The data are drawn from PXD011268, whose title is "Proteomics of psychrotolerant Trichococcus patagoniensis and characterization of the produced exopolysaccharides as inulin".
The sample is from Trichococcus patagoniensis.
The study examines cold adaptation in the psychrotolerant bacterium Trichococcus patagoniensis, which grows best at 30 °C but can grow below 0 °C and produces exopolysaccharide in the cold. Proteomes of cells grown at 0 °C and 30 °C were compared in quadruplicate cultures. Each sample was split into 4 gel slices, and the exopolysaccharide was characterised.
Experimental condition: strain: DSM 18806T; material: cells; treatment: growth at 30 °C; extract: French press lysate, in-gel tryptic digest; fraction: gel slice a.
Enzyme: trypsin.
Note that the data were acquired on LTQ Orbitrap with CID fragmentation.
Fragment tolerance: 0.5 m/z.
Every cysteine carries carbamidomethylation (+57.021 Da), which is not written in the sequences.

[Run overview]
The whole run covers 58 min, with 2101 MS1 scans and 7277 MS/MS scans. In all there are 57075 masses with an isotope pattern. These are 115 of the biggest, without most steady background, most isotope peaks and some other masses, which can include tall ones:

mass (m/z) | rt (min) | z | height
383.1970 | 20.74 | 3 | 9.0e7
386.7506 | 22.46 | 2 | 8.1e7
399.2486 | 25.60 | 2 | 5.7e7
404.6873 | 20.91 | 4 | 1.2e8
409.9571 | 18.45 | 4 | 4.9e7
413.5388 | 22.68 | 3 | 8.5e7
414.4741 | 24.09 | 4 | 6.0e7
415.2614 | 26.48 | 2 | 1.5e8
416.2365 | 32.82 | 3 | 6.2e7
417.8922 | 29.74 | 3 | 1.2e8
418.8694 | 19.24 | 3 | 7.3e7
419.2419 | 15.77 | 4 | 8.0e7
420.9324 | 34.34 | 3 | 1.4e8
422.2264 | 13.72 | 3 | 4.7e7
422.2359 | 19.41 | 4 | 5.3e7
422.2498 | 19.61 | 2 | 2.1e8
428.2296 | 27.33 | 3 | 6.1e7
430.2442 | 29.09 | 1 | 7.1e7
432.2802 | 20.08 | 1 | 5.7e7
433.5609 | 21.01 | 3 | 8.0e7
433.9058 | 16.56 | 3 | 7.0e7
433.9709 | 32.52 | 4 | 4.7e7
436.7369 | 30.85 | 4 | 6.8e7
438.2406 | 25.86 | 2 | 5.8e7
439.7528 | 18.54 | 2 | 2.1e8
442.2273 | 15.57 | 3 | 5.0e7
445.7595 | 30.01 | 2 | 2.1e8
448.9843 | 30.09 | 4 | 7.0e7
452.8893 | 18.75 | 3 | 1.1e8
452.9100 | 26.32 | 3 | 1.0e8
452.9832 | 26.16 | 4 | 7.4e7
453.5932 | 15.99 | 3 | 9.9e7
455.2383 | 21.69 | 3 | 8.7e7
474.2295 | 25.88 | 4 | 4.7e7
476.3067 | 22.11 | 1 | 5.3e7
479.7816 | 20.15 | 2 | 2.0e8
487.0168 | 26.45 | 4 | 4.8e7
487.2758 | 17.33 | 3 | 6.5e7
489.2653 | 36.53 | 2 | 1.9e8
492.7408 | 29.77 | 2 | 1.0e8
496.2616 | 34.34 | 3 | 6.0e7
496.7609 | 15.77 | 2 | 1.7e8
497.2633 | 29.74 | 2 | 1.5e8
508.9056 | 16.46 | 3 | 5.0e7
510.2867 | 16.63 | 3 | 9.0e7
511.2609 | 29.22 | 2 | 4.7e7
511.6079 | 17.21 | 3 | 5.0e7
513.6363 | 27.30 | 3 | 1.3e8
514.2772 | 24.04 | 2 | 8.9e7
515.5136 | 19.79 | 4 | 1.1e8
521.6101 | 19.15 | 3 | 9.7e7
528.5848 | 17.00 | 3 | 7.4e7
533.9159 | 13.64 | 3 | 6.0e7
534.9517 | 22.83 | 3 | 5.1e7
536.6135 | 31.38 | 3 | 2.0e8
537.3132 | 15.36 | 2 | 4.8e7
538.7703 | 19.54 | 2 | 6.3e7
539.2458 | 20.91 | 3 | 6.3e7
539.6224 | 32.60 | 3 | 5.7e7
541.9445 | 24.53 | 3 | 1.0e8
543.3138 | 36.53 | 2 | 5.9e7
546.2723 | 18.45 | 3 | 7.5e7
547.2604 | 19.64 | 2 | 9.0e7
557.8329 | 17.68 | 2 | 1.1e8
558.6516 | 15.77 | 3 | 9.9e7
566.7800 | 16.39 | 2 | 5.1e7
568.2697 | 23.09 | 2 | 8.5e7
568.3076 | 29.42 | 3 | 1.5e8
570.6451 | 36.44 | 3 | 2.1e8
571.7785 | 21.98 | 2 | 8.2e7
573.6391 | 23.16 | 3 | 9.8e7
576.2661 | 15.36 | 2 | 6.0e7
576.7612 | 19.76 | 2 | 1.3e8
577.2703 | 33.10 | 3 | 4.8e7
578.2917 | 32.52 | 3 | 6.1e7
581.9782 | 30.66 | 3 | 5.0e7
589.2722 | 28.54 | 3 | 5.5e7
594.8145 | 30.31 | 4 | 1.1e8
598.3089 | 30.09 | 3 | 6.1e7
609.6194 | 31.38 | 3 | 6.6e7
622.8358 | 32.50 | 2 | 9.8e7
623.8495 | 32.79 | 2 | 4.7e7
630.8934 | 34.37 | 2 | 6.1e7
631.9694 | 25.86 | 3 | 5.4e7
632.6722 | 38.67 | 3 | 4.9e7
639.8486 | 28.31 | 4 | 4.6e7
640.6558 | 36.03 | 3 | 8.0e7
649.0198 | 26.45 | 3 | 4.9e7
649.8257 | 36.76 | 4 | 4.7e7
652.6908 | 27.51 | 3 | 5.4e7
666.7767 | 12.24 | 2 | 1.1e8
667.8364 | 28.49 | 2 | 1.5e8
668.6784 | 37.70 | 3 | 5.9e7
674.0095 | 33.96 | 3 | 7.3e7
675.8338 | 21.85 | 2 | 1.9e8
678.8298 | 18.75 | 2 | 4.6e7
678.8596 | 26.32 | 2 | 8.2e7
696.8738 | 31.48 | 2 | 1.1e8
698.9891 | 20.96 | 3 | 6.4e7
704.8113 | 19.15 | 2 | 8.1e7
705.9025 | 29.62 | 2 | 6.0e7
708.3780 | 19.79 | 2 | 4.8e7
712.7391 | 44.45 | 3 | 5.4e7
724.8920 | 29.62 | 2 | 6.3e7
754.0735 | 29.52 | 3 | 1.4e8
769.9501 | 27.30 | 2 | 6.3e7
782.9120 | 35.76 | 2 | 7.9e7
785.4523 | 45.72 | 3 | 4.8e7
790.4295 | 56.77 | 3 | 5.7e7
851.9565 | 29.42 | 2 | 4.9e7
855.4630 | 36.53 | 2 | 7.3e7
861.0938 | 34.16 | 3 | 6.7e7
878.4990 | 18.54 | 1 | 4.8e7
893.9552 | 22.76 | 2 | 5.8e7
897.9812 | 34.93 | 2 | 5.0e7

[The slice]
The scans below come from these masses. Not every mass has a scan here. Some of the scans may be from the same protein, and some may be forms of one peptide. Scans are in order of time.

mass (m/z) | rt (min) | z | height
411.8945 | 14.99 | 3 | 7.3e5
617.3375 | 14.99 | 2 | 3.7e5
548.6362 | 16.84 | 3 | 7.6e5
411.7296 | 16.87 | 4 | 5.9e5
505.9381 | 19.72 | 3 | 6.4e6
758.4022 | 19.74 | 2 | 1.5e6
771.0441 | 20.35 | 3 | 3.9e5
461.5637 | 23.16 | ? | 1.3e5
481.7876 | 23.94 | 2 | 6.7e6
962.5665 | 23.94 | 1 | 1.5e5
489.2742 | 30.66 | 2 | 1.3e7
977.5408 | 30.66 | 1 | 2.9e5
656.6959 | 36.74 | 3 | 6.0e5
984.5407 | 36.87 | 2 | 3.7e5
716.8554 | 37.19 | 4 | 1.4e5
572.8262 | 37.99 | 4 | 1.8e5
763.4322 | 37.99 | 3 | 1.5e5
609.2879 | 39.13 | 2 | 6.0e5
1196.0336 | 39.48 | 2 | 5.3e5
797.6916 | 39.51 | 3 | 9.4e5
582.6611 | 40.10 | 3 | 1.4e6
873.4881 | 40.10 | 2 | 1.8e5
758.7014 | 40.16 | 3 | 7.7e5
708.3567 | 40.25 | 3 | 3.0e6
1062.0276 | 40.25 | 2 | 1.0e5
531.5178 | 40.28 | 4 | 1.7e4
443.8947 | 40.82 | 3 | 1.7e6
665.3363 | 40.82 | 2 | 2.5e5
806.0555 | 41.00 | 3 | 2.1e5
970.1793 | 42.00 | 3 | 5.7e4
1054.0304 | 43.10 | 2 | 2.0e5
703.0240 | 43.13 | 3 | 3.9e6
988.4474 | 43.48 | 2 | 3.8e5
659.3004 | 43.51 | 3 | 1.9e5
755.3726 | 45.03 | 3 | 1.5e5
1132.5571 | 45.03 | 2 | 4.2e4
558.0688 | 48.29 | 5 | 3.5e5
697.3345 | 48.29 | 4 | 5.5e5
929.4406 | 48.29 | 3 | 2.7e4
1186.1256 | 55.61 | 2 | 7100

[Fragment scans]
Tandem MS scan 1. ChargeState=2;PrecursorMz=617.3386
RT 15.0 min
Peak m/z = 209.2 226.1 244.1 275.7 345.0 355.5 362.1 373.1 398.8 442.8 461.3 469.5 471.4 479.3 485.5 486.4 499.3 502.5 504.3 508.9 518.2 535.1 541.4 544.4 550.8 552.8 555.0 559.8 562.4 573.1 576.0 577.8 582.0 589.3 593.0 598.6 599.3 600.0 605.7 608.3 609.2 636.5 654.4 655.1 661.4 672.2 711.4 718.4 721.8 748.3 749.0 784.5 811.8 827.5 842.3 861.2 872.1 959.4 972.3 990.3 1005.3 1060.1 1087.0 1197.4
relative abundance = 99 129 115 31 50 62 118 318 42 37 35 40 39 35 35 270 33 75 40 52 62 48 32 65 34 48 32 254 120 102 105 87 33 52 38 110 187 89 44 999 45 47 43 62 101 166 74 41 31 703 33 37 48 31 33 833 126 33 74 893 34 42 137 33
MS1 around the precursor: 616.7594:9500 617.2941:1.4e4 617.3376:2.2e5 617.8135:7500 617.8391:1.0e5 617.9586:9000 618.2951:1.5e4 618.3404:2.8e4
What each peak is: y3 at 362.1, y4 at 461.3, y5 at 562.4, y6 at 661.4, y7 at 748.3, y8 at 861.2, y9 at 990.3, y10++ at 559.8, b2 at 244.1, b3 at 373.1, b5 at 573.1, b6 at 672.2, b8 at 872.1, b9 at 959.4, y9-H2O at 972.3, b2-H2O at 226.1, b6-NH3 at 655.1, p-H2O++ at 608.3
Sequence: DKEISVTVSQK (confidence 99%)
From: ATP-dependent Clp protease ATP-binding subunit ClpE (C8U37_10190, A0A2T5IR01)

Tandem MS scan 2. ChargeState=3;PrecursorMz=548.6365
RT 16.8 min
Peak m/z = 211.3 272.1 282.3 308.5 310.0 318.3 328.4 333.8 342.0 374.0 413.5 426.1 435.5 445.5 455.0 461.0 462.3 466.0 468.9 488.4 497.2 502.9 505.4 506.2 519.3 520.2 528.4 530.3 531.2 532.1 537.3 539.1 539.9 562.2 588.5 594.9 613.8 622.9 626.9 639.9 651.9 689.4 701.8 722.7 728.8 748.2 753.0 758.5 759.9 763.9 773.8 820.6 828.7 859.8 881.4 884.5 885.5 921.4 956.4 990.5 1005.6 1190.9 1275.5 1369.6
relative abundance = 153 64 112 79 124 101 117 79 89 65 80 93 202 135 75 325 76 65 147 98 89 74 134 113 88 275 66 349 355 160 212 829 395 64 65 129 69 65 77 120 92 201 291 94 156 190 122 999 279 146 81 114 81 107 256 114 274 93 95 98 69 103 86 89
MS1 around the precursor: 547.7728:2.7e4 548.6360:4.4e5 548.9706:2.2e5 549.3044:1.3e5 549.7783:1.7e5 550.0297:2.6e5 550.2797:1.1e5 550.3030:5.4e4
What each peak is: y4 at 461.0, y6 at 689.4, y8++ at 445.5, y9++ at 502.9, y12++ at 651.9, y13++ at 701.8, y14++ at 758.5, b8 at 884.5
Sequence: KNVIGQDEAIDKVSK (confidence 99%)
From: ATP-dependent Clp protease ATP-binding subunit ClpE (C8U37_10190, A0A2T5IR01)

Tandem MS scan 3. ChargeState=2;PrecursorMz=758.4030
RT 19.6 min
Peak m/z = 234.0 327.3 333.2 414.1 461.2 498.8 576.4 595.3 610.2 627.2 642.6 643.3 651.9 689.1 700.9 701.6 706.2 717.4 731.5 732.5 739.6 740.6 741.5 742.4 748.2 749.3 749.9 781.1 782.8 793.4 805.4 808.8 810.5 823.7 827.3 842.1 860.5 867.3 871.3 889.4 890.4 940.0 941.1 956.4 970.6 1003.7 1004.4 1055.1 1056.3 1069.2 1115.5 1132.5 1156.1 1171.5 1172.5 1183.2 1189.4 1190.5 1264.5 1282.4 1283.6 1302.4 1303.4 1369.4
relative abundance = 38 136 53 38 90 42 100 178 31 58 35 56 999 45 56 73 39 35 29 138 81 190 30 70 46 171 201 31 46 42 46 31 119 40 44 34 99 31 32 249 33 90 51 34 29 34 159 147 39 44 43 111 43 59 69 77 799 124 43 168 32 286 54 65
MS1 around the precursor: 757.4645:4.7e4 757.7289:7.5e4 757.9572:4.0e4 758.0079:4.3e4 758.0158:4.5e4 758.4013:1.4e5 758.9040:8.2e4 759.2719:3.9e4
Relative to scan 2, the neutral mass is about 128.10 Da lighter. Recurring here: scan 2's y4, y6 and y12++.
What each peak is: y2 at 234.0, y3 at 333.2, y4 at 461.2, y5 at 576.4, y6 at 689.1, y8 at 889.4, y9 at 1004.4, y10 at 1132.5, y11 at 1189.4, y11++ at 595.3, y12 at 1302.4, y12++ at 651.9, b3 at 327.3, b6 at 627.2, b8 at 827.3, b10 at 1055.1, b12 at 1282.4, b13 at 1369.4, y7-H2O at 742.4, y8-H2O at 871.3, y10-NH3 at 1115.5, y11-H2O at 1171.5, y11-NH3 at 1172.5, b6-NH3 at 610.2, b12-H2O at 1264.5, p-H2O++ at 749.3, y8 isotope at 890.4, y11 isotope at 1190.5, y12 isotope at 1303.4
Sequence: NVIGQDEAIDKVSK (confidence 99%)
From: ATP-dependent Clp protease ATP-binding subunit ClpE (C8U37_10190, A0A2T5IR01)

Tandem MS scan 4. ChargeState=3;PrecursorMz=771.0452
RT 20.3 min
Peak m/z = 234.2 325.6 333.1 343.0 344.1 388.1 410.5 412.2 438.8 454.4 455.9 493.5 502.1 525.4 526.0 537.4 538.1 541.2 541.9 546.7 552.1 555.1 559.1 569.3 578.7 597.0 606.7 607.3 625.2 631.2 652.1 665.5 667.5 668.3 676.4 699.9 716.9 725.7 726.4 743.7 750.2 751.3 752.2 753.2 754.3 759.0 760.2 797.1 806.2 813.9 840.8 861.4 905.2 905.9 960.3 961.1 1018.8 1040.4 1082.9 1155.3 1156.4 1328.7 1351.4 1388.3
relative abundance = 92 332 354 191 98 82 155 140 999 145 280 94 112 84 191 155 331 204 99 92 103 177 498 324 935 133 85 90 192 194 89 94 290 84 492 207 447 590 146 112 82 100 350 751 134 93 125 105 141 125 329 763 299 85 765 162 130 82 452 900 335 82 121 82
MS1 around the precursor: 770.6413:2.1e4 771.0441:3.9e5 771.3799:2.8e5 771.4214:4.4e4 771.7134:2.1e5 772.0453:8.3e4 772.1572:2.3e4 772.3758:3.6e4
What each peak is: y3 at 388.1, y5 at 631.2, y6 at 760.2, y7 at 861.4, y8 at 960.3, y10++ at 578.7, y15++ at 806.2, b4 at 502.1, b7 at 797.1, b10 at 1040.4, b11 at 1155.3, b13 at 1351.4, b13++ at 676.4, b14++ at 725.7, b16++ at 840.8, b19++ at 1018.8, b20++ at 1082.9, b11-H2O++ at 569.3, y17++ or b17++ at 905.2
Sequence: MKQNPTPADGDPVVTEQDIQK (confidence 99%)
From: ATP-dependent Clp protease ATP-binding subunit ClpE (C8U37_10190, A0A2T5IR01)

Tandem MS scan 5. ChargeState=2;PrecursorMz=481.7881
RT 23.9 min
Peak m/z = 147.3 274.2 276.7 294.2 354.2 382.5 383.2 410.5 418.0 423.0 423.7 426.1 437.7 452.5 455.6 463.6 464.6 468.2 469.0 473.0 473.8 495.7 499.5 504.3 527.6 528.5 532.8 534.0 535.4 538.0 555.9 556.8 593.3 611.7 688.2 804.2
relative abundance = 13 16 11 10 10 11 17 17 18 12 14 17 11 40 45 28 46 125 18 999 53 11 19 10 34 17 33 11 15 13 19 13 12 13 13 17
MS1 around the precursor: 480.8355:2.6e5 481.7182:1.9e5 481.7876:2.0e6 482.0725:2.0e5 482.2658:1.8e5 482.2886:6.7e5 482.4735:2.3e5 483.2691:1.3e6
What each peak is: p-H2O++ at 473.0
Sequence: QGIEFLKK (confidence 90%)
From: 1,4-alpha-glucan branching enzyme GlgB (glgB, A0A2T5IN37)

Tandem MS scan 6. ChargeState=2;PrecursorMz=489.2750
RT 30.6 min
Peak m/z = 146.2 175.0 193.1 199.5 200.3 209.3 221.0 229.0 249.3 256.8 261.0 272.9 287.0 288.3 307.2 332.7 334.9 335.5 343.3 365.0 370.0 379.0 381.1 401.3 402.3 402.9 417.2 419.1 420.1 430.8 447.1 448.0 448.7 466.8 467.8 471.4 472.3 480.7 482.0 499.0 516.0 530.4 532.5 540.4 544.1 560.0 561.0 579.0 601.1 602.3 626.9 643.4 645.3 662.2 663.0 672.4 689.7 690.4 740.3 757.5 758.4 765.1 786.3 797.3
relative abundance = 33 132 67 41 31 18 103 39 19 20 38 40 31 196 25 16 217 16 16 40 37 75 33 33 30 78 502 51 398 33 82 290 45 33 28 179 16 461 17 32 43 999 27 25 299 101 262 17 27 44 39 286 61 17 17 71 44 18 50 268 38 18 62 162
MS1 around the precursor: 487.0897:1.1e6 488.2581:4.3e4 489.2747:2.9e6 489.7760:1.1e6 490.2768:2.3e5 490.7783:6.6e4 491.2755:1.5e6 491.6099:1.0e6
What each peak is: y1 at 175.0, y2 at 288.3, y3 at 417.2, y4 at 530.4, y5 at 643.4, y6 at 757.5, b2 at 221.0, b3 at 334.9, b4 at 448.0, b5 at 561.0, y6-NH3 at 740.3, y7-NH3 at 797.3, b5-NH3 at 544.1, b6-H2O at 672.4, b7-NH3 at 786.3, a2 at 193.1, a3 at 307.2, p-H2O++ at 480.7, y6 isotope at 758.4
Sequence: YGNLIELR (confidence 99%)
From: 1,4-alpha-glucan branching enzyme GlgB (glgB, A0A2T5IN37)

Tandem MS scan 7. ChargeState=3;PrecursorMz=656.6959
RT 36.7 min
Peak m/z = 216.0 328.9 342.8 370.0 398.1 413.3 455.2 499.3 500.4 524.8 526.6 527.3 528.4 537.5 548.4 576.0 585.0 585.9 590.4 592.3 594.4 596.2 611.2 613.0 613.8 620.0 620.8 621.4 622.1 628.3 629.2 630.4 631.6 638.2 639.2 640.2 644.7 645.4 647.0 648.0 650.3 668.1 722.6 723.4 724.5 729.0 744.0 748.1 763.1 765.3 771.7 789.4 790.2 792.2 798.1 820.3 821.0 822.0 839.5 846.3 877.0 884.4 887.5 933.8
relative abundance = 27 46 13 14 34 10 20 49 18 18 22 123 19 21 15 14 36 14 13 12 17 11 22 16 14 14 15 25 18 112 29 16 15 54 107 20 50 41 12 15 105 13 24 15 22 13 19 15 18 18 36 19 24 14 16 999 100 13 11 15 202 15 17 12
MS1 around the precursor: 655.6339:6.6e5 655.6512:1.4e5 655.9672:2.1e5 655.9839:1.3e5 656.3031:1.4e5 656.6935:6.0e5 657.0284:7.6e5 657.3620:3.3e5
What each peak is: y5 at 645.4, y12++ at 722.6, y14++ at 820.3, y15++ at 877.0, y15+++ at 585.0, b2 at 216.0, y4-H2O at 499.3, y5-NH3 at 628.3, y4-H2O isotope at 500.4
Sequence: TNIPVGELLEKEQTQLR (confidence 90%)
From: ATP-dependent Clp protease ATP-binding subunit ClpE (C8U37_10190, A0A2T5IR01)

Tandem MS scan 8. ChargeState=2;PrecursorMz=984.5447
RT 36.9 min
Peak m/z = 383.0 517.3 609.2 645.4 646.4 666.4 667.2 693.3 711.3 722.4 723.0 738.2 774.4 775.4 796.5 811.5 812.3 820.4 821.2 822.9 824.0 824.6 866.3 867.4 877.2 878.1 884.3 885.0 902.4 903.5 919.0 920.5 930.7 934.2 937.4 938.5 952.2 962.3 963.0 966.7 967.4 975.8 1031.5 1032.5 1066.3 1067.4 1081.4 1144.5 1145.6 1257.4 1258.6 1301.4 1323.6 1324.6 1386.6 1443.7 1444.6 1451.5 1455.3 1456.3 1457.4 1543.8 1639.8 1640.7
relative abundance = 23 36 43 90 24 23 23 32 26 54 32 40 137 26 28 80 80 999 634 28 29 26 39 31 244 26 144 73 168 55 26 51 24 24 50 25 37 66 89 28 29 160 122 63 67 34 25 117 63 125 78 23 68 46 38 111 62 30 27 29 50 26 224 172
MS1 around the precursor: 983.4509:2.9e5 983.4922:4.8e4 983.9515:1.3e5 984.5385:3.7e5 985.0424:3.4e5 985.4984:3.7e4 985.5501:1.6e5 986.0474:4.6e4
Same neutral mass as scan 7, at another charge and at about the same time. Recurring here: that scan's y5, y12++, y14++ and y15++.
What each peak is: y4 at 517.3, y5 at 645.4, y6 at 774.4, y7 at 902.4, y8 at 1031.5, y9 at 1144.5, y10 at 1257.4, y11 at 1386.6, y12 at 1443.7, y12++ at 722.4, y14 at 1639.8, y14++ at 820.4, y15++ at 877.2, b7 at 711.3, b9 at 937.4, b10 at 1066.3, b12 at 1323.6, y7-H2O at 884.3, y14-H2O++ at 811.5, b7-H2O at 693.3, b9-NH3 at 920.5, y5 isotope at 646.4, y6 isotope at 775.4, y7 isotope at 903.5, b9 isotope at 938.5, y8 isotope at 1032.5, b10 isotope at 1067.4, y9 isotope at 1145.6, y10 isotope at 1258.6, b12 isotope at 1324.6, y12 isotope at 1444.6, y14 isotope at 1640.7
Sequence: TNIPVGELLEKEQTQLR (confidence 99%)
From: ATP-dependent Clp protease ATP-binding subunit ClpE (C8U37_10190, A0A2T5IR01)

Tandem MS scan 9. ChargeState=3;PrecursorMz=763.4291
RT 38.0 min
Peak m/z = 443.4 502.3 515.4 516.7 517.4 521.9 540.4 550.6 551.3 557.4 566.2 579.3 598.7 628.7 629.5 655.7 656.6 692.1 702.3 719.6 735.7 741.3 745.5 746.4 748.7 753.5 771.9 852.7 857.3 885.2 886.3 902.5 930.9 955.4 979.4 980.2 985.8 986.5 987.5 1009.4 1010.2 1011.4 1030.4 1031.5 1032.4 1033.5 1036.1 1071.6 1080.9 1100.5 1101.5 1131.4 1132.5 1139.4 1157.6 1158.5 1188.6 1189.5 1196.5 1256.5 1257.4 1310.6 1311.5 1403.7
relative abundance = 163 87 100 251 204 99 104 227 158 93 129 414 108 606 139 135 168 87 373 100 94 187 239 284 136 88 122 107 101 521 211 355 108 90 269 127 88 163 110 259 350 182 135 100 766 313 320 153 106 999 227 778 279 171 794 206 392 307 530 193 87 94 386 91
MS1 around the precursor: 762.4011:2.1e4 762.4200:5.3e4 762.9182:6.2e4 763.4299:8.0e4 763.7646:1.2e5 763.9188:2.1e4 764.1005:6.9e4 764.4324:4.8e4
What each peak is: y7 at 746.4, y9 at 902.5, y10++ at 502.3, y11 at 1100.5, y11++ at 550.6, y12 at 1157.6, y12++ at 579.3, y13 at 1256.5, y13++ at 628.7, y14 at 1403.7, y14++ at 702.3, y20++ at 1009.4, b8 at 885.2, b8++ at 443.4, b9 at 1032.4, b9++ at 516.7, b10 at 1131.4, b10++ at 566.2, b11 at 1188.6, b15++ at 771.9, b19++ at 979.4, b20++ at 1036.1, b21++ at 1071.6, y10-NH3 at 986.5, b8 isotope at 886.3, y10-NH3 isotope at 987.5, b9 isotope at 1033.5, y11 isotope at 1101.5, b10 isotope at 1132.5, y12 isotope at 1158.5, b11 isotope at 1189.5, y13 isotope at 1257.4
Sequence: NRPIGSFLFVGPTGVGKTELAK (confidence 99%)
From: ATP-dependent Clp protease ATP-binding subunit ClpE (C8U37_10190, A0A2T5IR01)

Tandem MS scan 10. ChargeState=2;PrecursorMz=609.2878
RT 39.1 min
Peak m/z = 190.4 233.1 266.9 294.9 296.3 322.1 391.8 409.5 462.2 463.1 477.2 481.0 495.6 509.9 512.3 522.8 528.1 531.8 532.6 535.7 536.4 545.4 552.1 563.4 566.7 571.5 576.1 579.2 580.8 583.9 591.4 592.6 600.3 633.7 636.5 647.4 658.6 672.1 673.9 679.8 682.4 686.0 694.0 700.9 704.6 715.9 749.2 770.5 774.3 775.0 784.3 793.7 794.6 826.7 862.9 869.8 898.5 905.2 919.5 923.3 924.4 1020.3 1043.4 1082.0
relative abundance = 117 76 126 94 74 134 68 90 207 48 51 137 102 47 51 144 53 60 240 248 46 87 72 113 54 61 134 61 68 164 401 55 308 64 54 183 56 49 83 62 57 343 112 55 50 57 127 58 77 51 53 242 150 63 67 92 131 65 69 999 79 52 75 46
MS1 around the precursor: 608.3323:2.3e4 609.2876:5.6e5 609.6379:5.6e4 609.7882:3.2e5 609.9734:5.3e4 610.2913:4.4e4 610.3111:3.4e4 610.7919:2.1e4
What each peak is: y2 at 322.1, y5 at 647.4, y7 at 923.3, y7++ at 462.2, y8++ at 535.7, b2 at 294.9, b5 at 686.0, b8 at 1043.4, y7-H2O at 905.2, a2 or y4++ at 266.9, p-H2O++ at 600.3, y7 isotope at 924.4
Sequence: FFEM(+15.99)DPLFR (confidence 99%)
From: 1,4-alpha-glucan branching enzyme GlgB (glgB, A0A2T5IN37)

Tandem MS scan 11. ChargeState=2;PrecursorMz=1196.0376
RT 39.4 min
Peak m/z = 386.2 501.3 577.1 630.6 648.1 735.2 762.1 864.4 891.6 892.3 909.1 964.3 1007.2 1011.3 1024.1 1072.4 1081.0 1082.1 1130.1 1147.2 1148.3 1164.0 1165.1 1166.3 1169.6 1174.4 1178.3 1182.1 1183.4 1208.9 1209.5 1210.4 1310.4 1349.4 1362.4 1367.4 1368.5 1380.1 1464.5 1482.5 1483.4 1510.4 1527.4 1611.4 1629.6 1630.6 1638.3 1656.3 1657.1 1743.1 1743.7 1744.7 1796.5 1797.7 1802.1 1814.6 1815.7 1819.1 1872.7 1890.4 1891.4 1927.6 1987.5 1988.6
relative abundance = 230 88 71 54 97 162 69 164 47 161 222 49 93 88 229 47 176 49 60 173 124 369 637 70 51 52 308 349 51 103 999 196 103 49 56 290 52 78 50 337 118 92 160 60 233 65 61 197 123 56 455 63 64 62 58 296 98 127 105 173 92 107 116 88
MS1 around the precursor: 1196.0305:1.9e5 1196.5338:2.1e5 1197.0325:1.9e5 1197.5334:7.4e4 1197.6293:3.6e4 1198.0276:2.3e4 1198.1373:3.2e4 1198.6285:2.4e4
What each peak is: y3 at 386.2, y4 at 501.3, y6 at 735.2, y7 at 864.4, y8 at 1011.3, y10 at 1209.5, y11 at 1310.4, y12 at 1367.4, y13 at 1482.5, y14 at 1629.6, y15 at 1743.7, y16 at 1814.6, y17 at 1927.6, y17++ at 964.3, b5 at 577.1, b6 at 648.1, b7 at 762.1, b8 at 909.1, b9 at 1024.1, b11 at 1182.1, b14 at 1527.4, b17 at 1890.4, y12-H2O at 1349.4, y13-H2O at 1464.5, y14-H2O at 1611.4, y16-H2O at 1796.5, y19-H2O++ at 1072.4, y20-H2O++ at 1130.1, b8-NH3 at 892.3, b9-NH3 at 1007.2, b13-H2O at 1362.4, b14-NH3 at 1510.4, b17-H2O at 1872.7, y10 isotope at 1210.4, y12 isotope at 1368.5, y13 isotope at 1483.4, y14 isotope at 1630.6, y15 isotope at 1744.7, y16 isotope at 1815.7, b17 isotope at 1891.4
Sequence: NDYALANFDGTPTFEYADPNR (confidence 99%)
From: 1,4-alpha-glucan branching enzyme GlgB (glgB, A0A2T5IN37)

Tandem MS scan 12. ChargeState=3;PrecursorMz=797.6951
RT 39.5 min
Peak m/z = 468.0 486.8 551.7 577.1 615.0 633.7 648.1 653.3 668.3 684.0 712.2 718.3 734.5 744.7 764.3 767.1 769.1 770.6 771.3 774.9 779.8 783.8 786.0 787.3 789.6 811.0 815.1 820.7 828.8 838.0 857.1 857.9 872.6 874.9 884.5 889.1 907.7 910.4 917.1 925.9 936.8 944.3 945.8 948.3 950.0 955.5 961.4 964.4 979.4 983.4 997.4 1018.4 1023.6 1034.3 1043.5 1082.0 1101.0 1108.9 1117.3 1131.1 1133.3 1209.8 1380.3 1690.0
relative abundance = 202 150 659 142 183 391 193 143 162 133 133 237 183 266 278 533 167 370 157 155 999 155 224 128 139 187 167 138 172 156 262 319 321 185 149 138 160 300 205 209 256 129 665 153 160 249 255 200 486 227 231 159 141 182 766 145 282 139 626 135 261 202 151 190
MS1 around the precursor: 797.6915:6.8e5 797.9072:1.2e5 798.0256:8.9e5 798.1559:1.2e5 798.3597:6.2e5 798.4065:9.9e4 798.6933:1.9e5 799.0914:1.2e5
What each peak is: y15++ at 872.6, y17++ at 964.4, b5 at 577.1, b14++ at 764.3, b15++ at 828.8, b16++ at 910.4, b17++ at 945.8, b20++ at 1108.9, y6-NH3 at 718.3, y17-H2O++ at 955.5
Sequence: NDYALANFDGTPTFEYADPNR (confidence 90%)
From: 1,4-alpha-glucan branching enzyme GlgB (glgB, A0A2T5IN37)

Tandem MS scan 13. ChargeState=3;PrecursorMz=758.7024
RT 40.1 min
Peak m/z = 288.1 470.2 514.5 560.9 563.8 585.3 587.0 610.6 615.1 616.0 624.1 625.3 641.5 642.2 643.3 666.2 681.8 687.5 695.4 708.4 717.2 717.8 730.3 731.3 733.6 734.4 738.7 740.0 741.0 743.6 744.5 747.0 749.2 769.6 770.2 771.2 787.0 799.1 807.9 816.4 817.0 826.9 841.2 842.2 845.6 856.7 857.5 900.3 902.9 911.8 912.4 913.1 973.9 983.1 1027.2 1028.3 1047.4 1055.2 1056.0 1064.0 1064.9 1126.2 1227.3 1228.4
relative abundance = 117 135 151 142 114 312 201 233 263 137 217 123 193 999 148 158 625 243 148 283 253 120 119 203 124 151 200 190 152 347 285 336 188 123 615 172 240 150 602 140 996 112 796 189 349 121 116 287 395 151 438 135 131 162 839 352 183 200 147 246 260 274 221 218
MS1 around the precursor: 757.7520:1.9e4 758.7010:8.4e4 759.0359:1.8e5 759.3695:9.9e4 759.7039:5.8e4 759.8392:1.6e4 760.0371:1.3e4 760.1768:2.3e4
What each peak is: y3 at 470.2, y4 at 585.3, y5 at 642.2, y6 at 770.2, y7 at 841.2, y8 at 912.4, y9 at 1027.2, y10 at 1126.2, y10++ at 563.8, y11 at 1227.3, b9 at 900.3, b10 at 1047.4, b13++ at 681.8, b14++ at 717.2, b16++ at 817.0, b17++ at 845.6, b18++ at 902.9, b19++ at 983.1, b20++ at 1064.9, b14-H2O++ at 708.4, b16-H2O++ at 807.9, b19-H2O++ at 973.9, y5-H2O or b12++ at 624.1, y5 isotope at 643.3, y6 isotope at 771.2, y7 isotope at 842.2, y9 isotope at 1028.3
Sequence: IGKTGGWSLFTVDAAQGDCYK (confidence 99%)
From: 1,4-alpha-glucan branching enzyme GlgB (glgB, A0A2T5IN37)

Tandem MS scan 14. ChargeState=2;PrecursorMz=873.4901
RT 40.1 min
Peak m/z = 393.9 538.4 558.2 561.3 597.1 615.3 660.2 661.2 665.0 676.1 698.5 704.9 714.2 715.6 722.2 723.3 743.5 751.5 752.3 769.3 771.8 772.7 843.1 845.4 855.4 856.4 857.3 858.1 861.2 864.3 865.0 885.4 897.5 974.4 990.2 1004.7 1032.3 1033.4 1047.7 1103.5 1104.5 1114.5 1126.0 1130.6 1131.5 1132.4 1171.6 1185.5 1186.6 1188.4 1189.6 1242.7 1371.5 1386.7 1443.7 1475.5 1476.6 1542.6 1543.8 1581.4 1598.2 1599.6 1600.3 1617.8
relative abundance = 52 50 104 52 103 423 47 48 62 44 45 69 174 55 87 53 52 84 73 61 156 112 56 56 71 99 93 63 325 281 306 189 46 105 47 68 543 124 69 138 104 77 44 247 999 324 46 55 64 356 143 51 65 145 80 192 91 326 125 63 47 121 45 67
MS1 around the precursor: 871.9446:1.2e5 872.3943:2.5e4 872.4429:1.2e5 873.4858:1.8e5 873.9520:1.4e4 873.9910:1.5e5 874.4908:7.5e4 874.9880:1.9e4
Relative to scan 9, this peptide measures about 542.30 Da lighter. The peaks in common include scan 9's b8, b9, b10, b11 and b15++. Shifted by that mass: that scan's y11 to 558.2 (y6 here), y12 to 615.3 (y7 here), y13 to 714.2 (y8 here), y14 to 861.2 (y9 here).
What each peak is: y6 at 558.2, y7 at 615.3, y8 at 714.2, y9 at 861.2, y10 at 974.4, y11++ at 561.3, y15 at 1475.5, b5 at 538.4, b8 at 885.4, b9 at 1032.3, b10 at 1131.5, b11 at 1188.4, b13 at 1386.7, b14 at 1443.7, b14++ at 722.2, b15 at 1542.6, b15++ at 771.8, b16 at 1599.6, b10-NH3 at 1114.5, b11-NH3 at 1171.6, a6 or y7-H2O at 597.1, y11-H2O or a10 at 1103.5, p-H2O++ at 864.3, b9 isotope at 1033.4, b10 isotope at 1132.4, b11 isotope at 1189.6, y15 isotope at 1476.6
Sequence: NRPIGSFLFVGPTGVGK (confidence 99%)
From: ATP-dependent Clp protease ATP-binding subunit ClpE (C8U37_10190, A0A2T5IR01)

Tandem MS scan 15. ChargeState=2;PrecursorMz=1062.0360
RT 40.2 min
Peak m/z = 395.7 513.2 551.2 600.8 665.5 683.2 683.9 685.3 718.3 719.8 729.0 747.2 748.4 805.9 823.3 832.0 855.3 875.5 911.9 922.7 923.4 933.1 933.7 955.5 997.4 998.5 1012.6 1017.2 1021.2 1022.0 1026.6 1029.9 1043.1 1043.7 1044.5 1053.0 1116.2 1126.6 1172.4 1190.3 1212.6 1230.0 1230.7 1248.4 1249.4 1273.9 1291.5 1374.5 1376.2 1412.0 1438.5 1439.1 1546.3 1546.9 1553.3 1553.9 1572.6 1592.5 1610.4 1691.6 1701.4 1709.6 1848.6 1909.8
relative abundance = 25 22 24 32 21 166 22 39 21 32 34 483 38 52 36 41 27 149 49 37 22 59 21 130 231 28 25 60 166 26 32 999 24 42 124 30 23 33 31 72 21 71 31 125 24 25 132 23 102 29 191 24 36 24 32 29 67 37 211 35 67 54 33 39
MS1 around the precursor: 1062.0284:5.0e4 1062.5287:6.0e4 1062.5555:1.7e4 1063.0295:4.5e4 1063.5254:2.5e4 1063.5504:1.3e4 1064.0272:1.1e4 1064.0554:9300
What each peak is: y6 at 747.2, y7 at 875.5, y9 at 1190.3, y10 at 1291.5, y11 at 1438.5, y11++ at 719.8, y13 at 1610.4, y14 at 1709.6, y14++ at 855.3, y15++ at 911.9, y16 at 1909.8, y16++ at 955.5, b5 at 513.2, b7 at 685.3, b9 at 933.1, b11 at 1248.4, b12 at 1376.2, b14 at 1572.6, b16 at 1848.6, y9-H2O at 1172.4, y13-H2O at 1592.5, y14-H2O at 1691.6, b10-H2O or y8-NH3 at 1044.5, p-H2O++ at 1053.0, y6 isotope at 748.4, b11 isotope at 1249.4
Sequence: NVSLVGDFTEWKPVEM(+15.99)QK (confidence 98%)
From: 1,4-alpha-glucan branching enzyme GlgB (glgB, A0A2T5IN37)

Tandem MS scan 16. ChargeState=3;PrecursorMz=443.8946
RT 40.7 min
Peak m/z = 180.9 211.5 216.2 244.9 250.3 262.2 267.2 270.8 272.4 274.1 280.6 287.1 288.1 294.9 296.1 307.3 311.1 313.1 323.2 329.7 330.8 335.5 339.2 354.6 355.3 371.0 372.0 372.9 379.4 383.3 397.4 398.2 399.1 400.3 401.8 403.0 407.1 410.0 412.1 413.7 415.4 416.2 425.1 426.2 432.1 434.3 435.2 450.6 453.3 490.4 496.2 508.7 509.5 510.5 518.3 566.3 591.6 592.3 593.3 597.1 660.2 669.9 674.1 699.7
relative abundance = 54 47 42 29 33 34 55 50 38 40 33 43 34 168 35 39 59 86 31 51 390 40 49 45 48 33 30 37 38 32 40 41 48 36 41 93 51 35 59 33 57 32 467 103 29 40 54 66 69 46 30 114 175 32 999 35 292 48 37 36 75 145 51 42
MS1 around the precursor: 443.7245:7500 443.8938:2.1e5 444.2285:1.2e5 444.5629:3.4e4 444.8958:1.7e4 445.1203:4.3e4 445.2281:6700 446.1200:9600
Compared with scan 10, this peptide measures about 112.10 Da heavier. The peaks in common include scan 10's b2. Moved by the same mass, divided by the ion's charge: scan 10's y7++ to 518.3 (y8++ here), y8++ to 591.6 (y9++ here).
What each peak is: y5 at 660.2, y5++ at 330.8, y8++ at 518.3, y9++ at 591.6, b2 at 294.9, b5 at 669.9, y8-H2O++ or y8-NH3++ at 509.5
Sequence: FFEMDPLFRK (confidence 99%)
From: 1,4-alpha-glucan branching enzyme GlgB (glgB, A0A2T5IN37)

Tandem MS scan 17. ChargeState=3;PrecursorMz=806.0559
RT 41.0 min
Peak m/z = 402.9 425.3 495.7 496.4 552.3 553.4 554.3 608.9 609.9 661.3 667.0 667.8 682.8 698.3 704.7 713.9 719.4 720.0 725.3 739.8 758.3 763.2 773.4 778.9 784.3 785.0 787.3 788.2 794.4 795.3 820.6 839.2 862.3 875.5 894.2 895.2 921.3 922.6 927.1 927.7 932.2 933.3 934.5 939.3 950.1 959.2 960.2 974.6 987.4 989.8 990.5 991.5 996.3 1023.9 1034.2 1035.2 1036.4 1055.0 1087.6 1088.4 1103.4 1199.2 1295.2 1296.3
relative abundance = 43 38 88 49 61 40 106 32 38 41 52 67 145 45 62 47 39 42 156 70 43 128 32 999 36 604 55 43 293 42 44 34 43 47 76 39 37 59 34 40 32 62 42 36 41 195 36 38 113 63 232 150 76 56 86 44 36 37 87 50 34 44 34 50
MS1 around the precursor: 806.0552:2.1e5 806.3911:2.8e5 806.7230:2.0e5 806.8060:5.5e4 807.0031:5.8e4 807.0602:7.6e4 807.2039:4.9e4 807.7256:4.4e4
What each peak is: y3 at 425.3, y4 at 554.3, y8 at 990.5, y8++ at 495.7, y9 at 1103.4, y9++ at 552.3, y15++ at 959.2, y17++ at 1087.6, y17+++ at 725.3, y18+++ at 763.2, b7 at 939.3, b11++ at 713.9, b14++ at 875.5, b15++ at 932.2, b6-H2O at 758.3, b16-H2O++ at 987.4, y11++ or y16+++ at 682.8, y8 isotope at 991.5
Sequence: ELEKEM(+15.99)YLFNIGEHLESYR (confidence 99%)
From: 1,4-alpha-glucan branching enzyme GlgB (glgB, A0A2T5IN37)

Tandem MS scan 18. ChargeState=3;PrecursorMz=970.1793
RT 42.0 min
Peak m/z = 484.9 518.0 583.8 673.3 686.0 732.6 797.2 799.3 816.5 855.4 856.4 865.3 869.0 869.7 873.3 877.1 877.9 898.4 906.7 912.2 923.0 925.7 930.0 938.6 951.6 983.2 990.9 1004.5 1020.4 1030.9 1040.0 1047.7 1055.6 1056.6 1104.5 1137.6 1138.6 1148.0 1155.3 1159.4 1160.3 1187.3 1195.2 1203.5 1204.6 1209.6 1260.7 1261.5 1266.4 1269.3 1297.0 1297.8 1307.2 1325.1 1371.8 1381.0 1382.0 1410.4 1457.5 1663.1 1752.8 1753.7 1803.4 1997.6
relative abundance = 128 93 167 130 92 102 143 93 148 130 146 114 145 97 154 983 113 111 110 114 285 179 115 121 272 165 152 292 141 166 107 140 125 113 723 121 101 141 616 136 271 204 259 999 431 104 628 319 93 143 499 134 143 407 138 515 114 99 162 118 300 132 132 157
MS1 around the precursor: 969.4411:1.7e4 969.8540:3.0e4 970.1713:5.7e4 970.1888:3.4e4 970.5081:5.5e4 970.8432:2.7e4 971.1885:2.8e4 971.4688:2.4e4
What each peak is: y12 at 1457.5, y15 at 1752.8, y15++ at 877.1, y18++ at 1020.4, y20++ at 1104.5, y23++ at 1260.7, b7 at 797.2, b9 at 983.2, b25++ at 1381.0, y10-H2O at 1209.6, b11 or y21++ at 1155.3, y22++ or b22++ at 1203.5, y24++ or b24++ at 1325.1, y15 isotope at 1753.7
Sequence: MKQNPTPADGDPVVTEQDIQKIIEIK selected as M+1 (confidence 75%); else MKQN(+0.98)PTPADGDPVVTEQDIQKIIEIK (confidence 15%); else none of these (confidence 10%)
From: ATP-dependent Clp protease ATP-binding subunit ClpE (C8U37_10190, A0A2T5IR01)

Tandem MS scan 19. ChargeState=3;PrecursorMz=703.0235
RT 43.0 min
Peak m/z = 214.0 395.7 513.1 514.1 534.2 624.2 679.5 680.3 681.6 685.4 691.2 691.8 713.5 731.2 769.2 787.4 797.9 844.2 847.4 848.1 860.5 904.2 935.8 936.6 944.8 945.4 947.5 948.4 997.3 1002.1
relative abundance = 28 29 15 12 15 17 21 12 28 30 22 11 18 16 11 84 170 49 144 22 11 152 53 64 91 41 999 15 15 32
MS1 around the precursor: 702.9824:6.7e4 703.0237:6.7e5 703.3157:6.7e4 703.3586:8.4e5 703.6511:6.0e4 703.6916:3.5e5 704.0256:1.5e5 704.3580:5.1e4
Compared with scan 15, this peptide measures about 16.01 Da lighter. Recurring here: that scan's b7. Shifted by that mass, divided by the ion's charge: scan 15's y14++ to 847.4, y15++ to 904.2, y16++ to 947.5.
What each peak is: y13++ at 797.9, y14++ at 847.4, y15++ at 904.2, y16++ at 947.5, b2 at 214.0, b7 at 685.4
Sequence: NVSLVGDFTEWKPVEMQK (confidence 90%)
From: 1,4-alpha-glucan branching enzyme GlgB (glgB, A0A2T5IN37)

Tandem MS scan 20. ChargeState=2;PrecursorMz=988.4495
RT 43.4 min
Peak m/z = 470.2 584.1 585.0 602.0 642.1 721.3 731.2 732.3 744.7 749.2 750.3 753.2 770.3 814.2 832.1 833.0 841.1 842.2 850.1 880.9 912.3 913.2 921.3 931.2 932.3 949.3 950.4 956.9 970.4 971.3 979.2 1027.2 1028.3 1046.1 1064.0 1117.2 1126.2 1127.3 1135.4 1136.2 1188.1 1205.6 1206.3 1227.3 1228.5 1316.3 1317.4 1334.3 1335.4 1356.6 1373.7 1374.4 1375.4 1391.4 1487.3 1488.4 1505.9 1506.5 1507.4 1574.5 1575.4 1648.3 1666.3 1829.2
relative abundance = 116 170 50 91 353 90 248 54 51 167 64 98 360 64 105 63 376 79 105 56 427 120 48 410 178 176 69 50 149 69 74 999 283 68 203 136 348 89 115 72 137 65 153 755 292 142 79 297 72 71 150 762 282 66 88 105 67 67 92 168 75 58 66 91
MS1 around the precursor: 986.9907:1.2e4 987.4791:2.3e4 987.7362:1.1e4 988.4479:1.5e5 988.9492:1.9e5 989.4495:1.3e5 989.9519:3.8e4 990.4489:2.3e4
Relative to scan 13, this peptide measures about 298.20 Da lighter. Shared peaks include that scan's y3, y5, y6, y7, y8, y9, y10 and y11. Moved by the same mass: that scan's b9 to 602.0 (b6 here), b10 to 749.2 (b7 here).
What each peak is: y3 at 470.2, y5 at 642.1, y6 at 770.3, y7 at 841.1, y8 at 912.3, y9 at 1027.2, y10 at 1126.2, y11 at 1227.3, y12 at 1374.4, y14 at 1574.5, y15++ at 880.9, b6 at 602.0, b7 at 749.2, b9 at 949.3, b11 at 1135.4, b12 at 1206.3, b14 at 1391.4, b15 at 1506.5, b6-H2O at 584.1, b7-H2O at 731.2, b8-H2O at 832.1, a7 at 721.3, a9 at 921.3, p-H2O++ at 979.2, b7-H2O isotope at 732.3, b7 isotope at 750.3, b8-H2O isotope at 833.0, y7 isotope at 842.2, y8 isotope at 913.2, b9 isotope at 950.4, y9 isotope at 1028.3, y10 isotope at 1127.3, y12 isotope at 1375.4, y14 isotope at 1575.4
Sequence: TGGWSLFTVDAAQGDCYK (confidence 99%)
From: 1,4-alpha-glucan branching enzyme GlgB (glgB, A0A2T5IN37)

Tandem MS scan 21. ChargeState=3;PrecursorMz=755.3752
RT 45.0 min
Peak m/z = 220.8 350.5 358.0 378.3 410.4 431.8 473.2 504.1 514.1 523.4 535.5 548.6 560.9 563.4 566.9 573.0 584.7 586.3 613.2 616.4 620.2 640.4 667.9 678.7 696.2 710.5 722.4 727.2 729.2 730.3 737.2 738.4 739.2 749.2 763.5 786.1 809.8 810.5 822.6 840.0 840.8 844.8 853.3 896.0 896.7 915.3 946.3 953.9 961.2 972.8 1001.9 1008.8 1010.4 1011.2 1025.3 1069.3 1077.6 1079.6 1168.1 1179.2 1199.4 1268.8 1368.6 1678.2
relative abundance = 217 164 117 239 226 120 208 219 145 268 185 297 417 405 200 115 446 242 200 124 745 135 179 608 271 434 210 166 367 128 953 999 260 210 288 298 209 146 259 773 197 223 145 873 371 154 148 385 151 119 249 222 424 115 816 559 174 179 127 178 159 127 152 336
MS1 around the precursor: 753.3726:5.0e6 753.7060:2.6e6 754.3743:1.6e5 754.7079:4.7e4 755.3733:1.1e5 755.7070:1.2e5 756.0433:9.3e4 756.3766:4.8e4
What each peak is: y3 at 358.0, y4 at 473.2, y5 at 586.3, y6 at 749.2, y8 at 1025.3, y9++ at 548.6, b9 at 1069.3, b9++ at 535.5, b10++ at 584.7, b11++ at 620.2, b12 at 1368.6, b14++ at 840.0, b15++ at 896.7, b16++ at 953.9, b17-H2O++ at 1001.9
Sequence: VIQDQIEDQVAEFYLDNPK (confidence 99%)
From: ATP-dependent Clp protease ATP-binding subunit ClpE (C8U37_10190, A0A2T5IR01)

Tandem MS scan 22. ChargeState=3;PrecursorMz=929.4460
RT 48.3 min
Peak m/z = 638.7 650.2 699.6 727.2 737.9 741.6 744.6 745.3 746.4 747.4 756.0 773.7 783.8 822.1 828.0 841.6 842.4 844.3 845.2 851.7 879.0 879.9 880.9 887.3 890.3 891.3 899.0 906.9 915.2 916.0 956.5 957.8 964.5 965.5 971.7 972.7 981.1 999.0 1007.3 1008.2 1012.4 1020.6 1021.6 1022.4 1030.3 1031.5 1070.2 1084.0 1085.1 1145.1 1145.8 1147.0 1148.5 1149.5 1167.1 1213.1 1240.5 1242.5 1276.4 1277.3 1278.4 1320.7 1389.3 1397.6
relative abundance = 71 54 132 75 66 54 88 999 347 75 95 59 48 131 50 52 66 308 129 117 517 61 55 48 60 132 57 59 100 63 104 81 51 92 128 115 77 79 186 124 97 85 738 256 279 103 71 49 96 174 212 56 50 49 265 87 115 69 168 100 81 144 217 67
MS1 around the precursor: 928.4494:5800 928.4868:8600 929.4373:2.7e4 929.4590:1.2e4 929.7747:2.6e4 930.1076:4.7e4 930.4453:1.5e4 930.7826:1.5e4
What each peak is: y6 at 745.3, y7 at 844.3, y8 at 1030.3, y10 at 1276.4, y10++ at 638.7, y11 at 1389.3, y12++ at 744.6, y15++ at 851.7, y19++ at 1084.0, y20++ at 1148.5, y21++ at 1213.1, y23+++ at 891.3, b8 at 956.5, b13 at 1397.6, b14++ at 756.0, b16++ at 879.0, b18++ at 1021.6, b19++ at 1070.2, b21++ at 1167.1, b22++ at 1240.5, b23++ at 1320.7, b13++ or y18+++ at 699.6, y8-H2O or b18-H2O++ at 1012.4, y6 isotope at 746.4, y7 isotope at 845.2, y8 isotope at 1031.5, y10 isotope at 1277.3
Sequence: DFVEEAHKEGVGVIMDWVPGHFCK (confidence 99%)
From: 1,4-alpha-glucan branching enzyme GlgB (glgB, A0A2T5IN37)

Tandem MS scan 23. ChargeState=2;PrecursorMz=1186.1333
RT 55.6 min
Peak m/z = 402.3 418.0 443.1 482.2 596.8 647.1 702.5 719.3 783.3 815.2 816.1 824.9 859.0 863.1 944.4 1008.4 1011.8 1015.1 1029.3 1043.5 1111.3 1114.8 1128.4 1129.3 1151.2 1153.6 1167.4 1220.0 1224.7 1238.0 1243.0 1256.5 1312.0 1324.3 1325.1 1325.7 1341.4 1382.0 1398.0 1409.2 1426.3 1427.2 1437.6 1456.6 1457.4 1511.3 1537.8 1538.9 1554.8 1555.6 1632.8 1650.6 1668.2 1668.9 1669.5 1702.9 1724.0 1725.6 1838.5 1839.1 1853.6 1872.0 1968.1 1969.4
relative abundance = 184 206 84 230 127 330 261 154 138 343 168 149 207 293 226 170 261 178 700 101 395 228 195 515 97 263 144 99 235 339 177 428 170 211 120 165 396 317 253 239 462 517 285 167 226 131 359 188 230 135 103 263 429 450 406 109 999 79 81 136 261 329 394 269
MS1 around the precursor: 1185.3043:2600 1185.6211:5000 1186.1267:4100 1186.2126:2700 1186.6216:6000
What each peak is: y4 at 402.3, y8 at 815.2, y9 at 944.4, y10 at 1043.5, y13 at 1341.4, y17 at 1724.0, b6 at 647.1, b10 at 1029.3, b11 at 1128.4, b12 at 1256.5, b15 at 1555.6, b16 at 1668.9, b18 at 1853.6, y14-NH3 at 1437.6, b16-H2O at 1650.6, y8 isotope at 816.1
Sequence: GTFIIDPDGIVQAVEINADGIGR selected as M+1 (confidence 99%)
From: Alkyl hydroperoxide reductase C (C8U37_1081, A0A2T5IKS8)

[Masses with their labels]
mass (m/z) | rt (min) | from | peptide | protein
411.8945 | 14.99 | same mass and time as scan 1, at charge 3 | DKEISVTVSQK | ATP-dependent Clp protease ATP-binding subunit ClpE (A0A2T5IR01)
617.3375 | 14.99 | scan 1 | DKEISVTVSQK | ATP-dependent Clp protease ATP-binding subunit ClpE (A0A2T5IR01)
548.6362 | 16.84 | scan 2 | KNVIGQDEAIDKVSK | ATP-dependent Clp protease ATP-binding subunit ClpE (A0A2T5IR01)
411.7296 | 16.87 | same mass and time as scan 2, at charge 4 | KNVIGQDEAIDKVSK | ATP-dependent Clp protease ATP-binding subunit ClpE (A0A2T5IR01)
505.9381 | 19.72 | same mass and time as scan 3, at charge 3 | NVIGQDEAIDKVSK | ATP-dependent Clp protease ATP-binding subunit ClpE (A0A2T5IR01)
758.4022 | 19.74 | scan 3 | NVIGQDEAIDKVSK | ATP-dependent Clp protease ATP-binding subunit ClpE (A0A2T5IR01)
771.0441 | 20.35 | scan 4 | MKQNPTPADGDPVVTEQDIQK | ATP-dependent Clp protease ATP-binding subunit ClpE (A0A2T5IR01)
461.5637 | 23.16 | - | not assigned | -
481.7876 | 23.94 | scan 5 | QGIEFLKK | glgB
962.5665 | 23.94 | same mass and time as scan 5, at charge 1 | QGIEFLKK | glgB
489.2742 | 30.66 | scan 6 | YGNLIELR | glgB
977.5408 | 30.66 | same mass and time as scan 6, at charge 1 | YGNLIELR | glgB
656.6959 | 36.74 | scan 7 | TNIPVGELLEKEQTQLR | ATP-dependent Clp protease ATP-binding subunit ClpE (A0A2T5IR01)
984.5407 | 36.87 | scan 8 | TNIPVGELLEKEQTQLR | ATP-dependent Clp protease ATP-binding subunit ClpE (A0A2T5IR01)
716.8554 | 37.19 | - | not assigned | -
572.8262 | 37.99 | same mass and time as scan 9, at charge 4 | NRPIGSFLFVGPTGVGKTELAK | ATP-dependent Clp protease ATP-binding subunit ClpE (A0A2T5IR01)
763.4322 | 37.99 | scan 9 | NRPIGSFLFVGPTGVGKTELAK | ATP-dependent Clp protease ATP-binding subunit ClpE (A0A2T5IR01)
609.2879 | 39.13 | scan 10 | FFEM(+15.99)DPLFR | glgB
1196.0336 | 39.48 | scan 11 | NDYALANFDGTPTFEYADPNR | glgB
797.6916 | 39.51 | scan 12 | NDYALANFDGTPTFEYADPNR | glgB
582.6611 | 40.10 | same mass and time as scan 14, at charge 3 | NRPIGSFLFVGPTGVGK | ATP-dependent Clp protease ATP-binding subunit ClpE (A0A2T5IR01)
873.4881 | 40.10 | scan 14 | NRPIGSFLFVGPTGVGK | ATP-dependent Clp protease ATP-binding subunit ClpE (A0A2T5IR01)
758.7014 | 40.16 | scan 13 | IGKTGGWSLFTVDAAQGDCYK | glgB
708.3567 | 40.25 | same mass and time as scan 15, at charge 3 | NVSLVGDFTEWKPVEM(+15.99)QK | glgB
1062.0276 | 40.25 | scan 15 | NVSLVGDFTEWKPVEM(+15.99)QK | glgB
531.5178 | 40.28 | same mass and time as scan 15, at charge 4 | NVSLVGDFTEWKPVEM(+15.99)QK | glgB
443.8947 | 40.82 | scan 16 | FFEMDPLFRK | glgB
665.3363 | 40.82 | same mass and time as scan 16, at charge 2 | FFEMDPLFRK | glgB
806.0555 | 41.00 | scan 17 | ELEKEM(+15.99)YLFNIGEHLESYR | glgB
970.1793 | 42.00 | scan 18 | MKQNPTPADGDPVVTEQDIQKIIEIK selected as M+1 (uncertain) | ATP-dependent Clp protease ATP-binding subunit ClpE (A0A2T5IR01)
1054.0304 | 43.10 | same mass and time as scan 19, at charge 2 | NVSLVGDFTEWKPVEMQK | glgB
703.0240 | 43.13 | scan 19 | NVSLVGDFTEWKPVEMQK | glgB
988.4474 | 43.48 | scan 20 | TGGWSLFTVDAAQGDCYK | glgB
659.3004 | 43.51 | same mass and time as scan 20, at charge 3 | TGGWSLFTVDAAQGDCYK | glgB
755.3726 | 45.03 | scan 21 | VIQDQIEDQVAEFYLDNPK | ATP-dependent Clp protease ATP-binding subunit ClpE (A0A2T5IR01)
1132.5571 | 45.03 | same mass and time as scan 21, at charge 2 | VIQDQIEDQVAEFYLDNPK | ATP-dependent Clp protease ATP-binding subunit ClpE (A0A2T5IR01)
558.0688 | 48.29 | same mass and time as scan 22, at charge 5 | DFVEEAHKEGVGVIMDWVPGHFCK | glgB
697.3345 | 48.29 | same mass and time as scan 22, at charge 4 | DFVEEAHKEGVGVIMDWVPGHFCK | glgB
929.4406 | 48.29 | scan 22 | DFVEEAHKEGVGVIMDWVPGHFCK | glgB
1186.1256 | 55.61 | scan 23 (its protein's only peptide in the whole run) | GTFIIDPDGIVQAVEINADGIGR selected as M+1 | Alkyl hydroperoxide reductase C (A0A2T5IKS8) (rests on one peptide)

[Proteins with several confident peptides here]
- Scans 1, 2, 3, 4, 7, 8, 9, 14, 18 and 21: 9 peptides of ATP-dependent Clp protease ATP-binding subunit ClpE (C8U37_10190, A0A2T5IR01). These scans cover residues 384-426, 434-448, 461-482, 655-665 and 687-705 of its 732 residues.
- Scans 5, 6, 10, 11, 12, 13, 15, 16, 17, 19, 20 and 22: 10 peptides of 1,4-alpha-glucan branching enzyme GlgB (glgB, A0A2T5IN37). These scans cover residues 10-28, 54-92, 218-270, 338-345 and 396-405 of its 636 residues.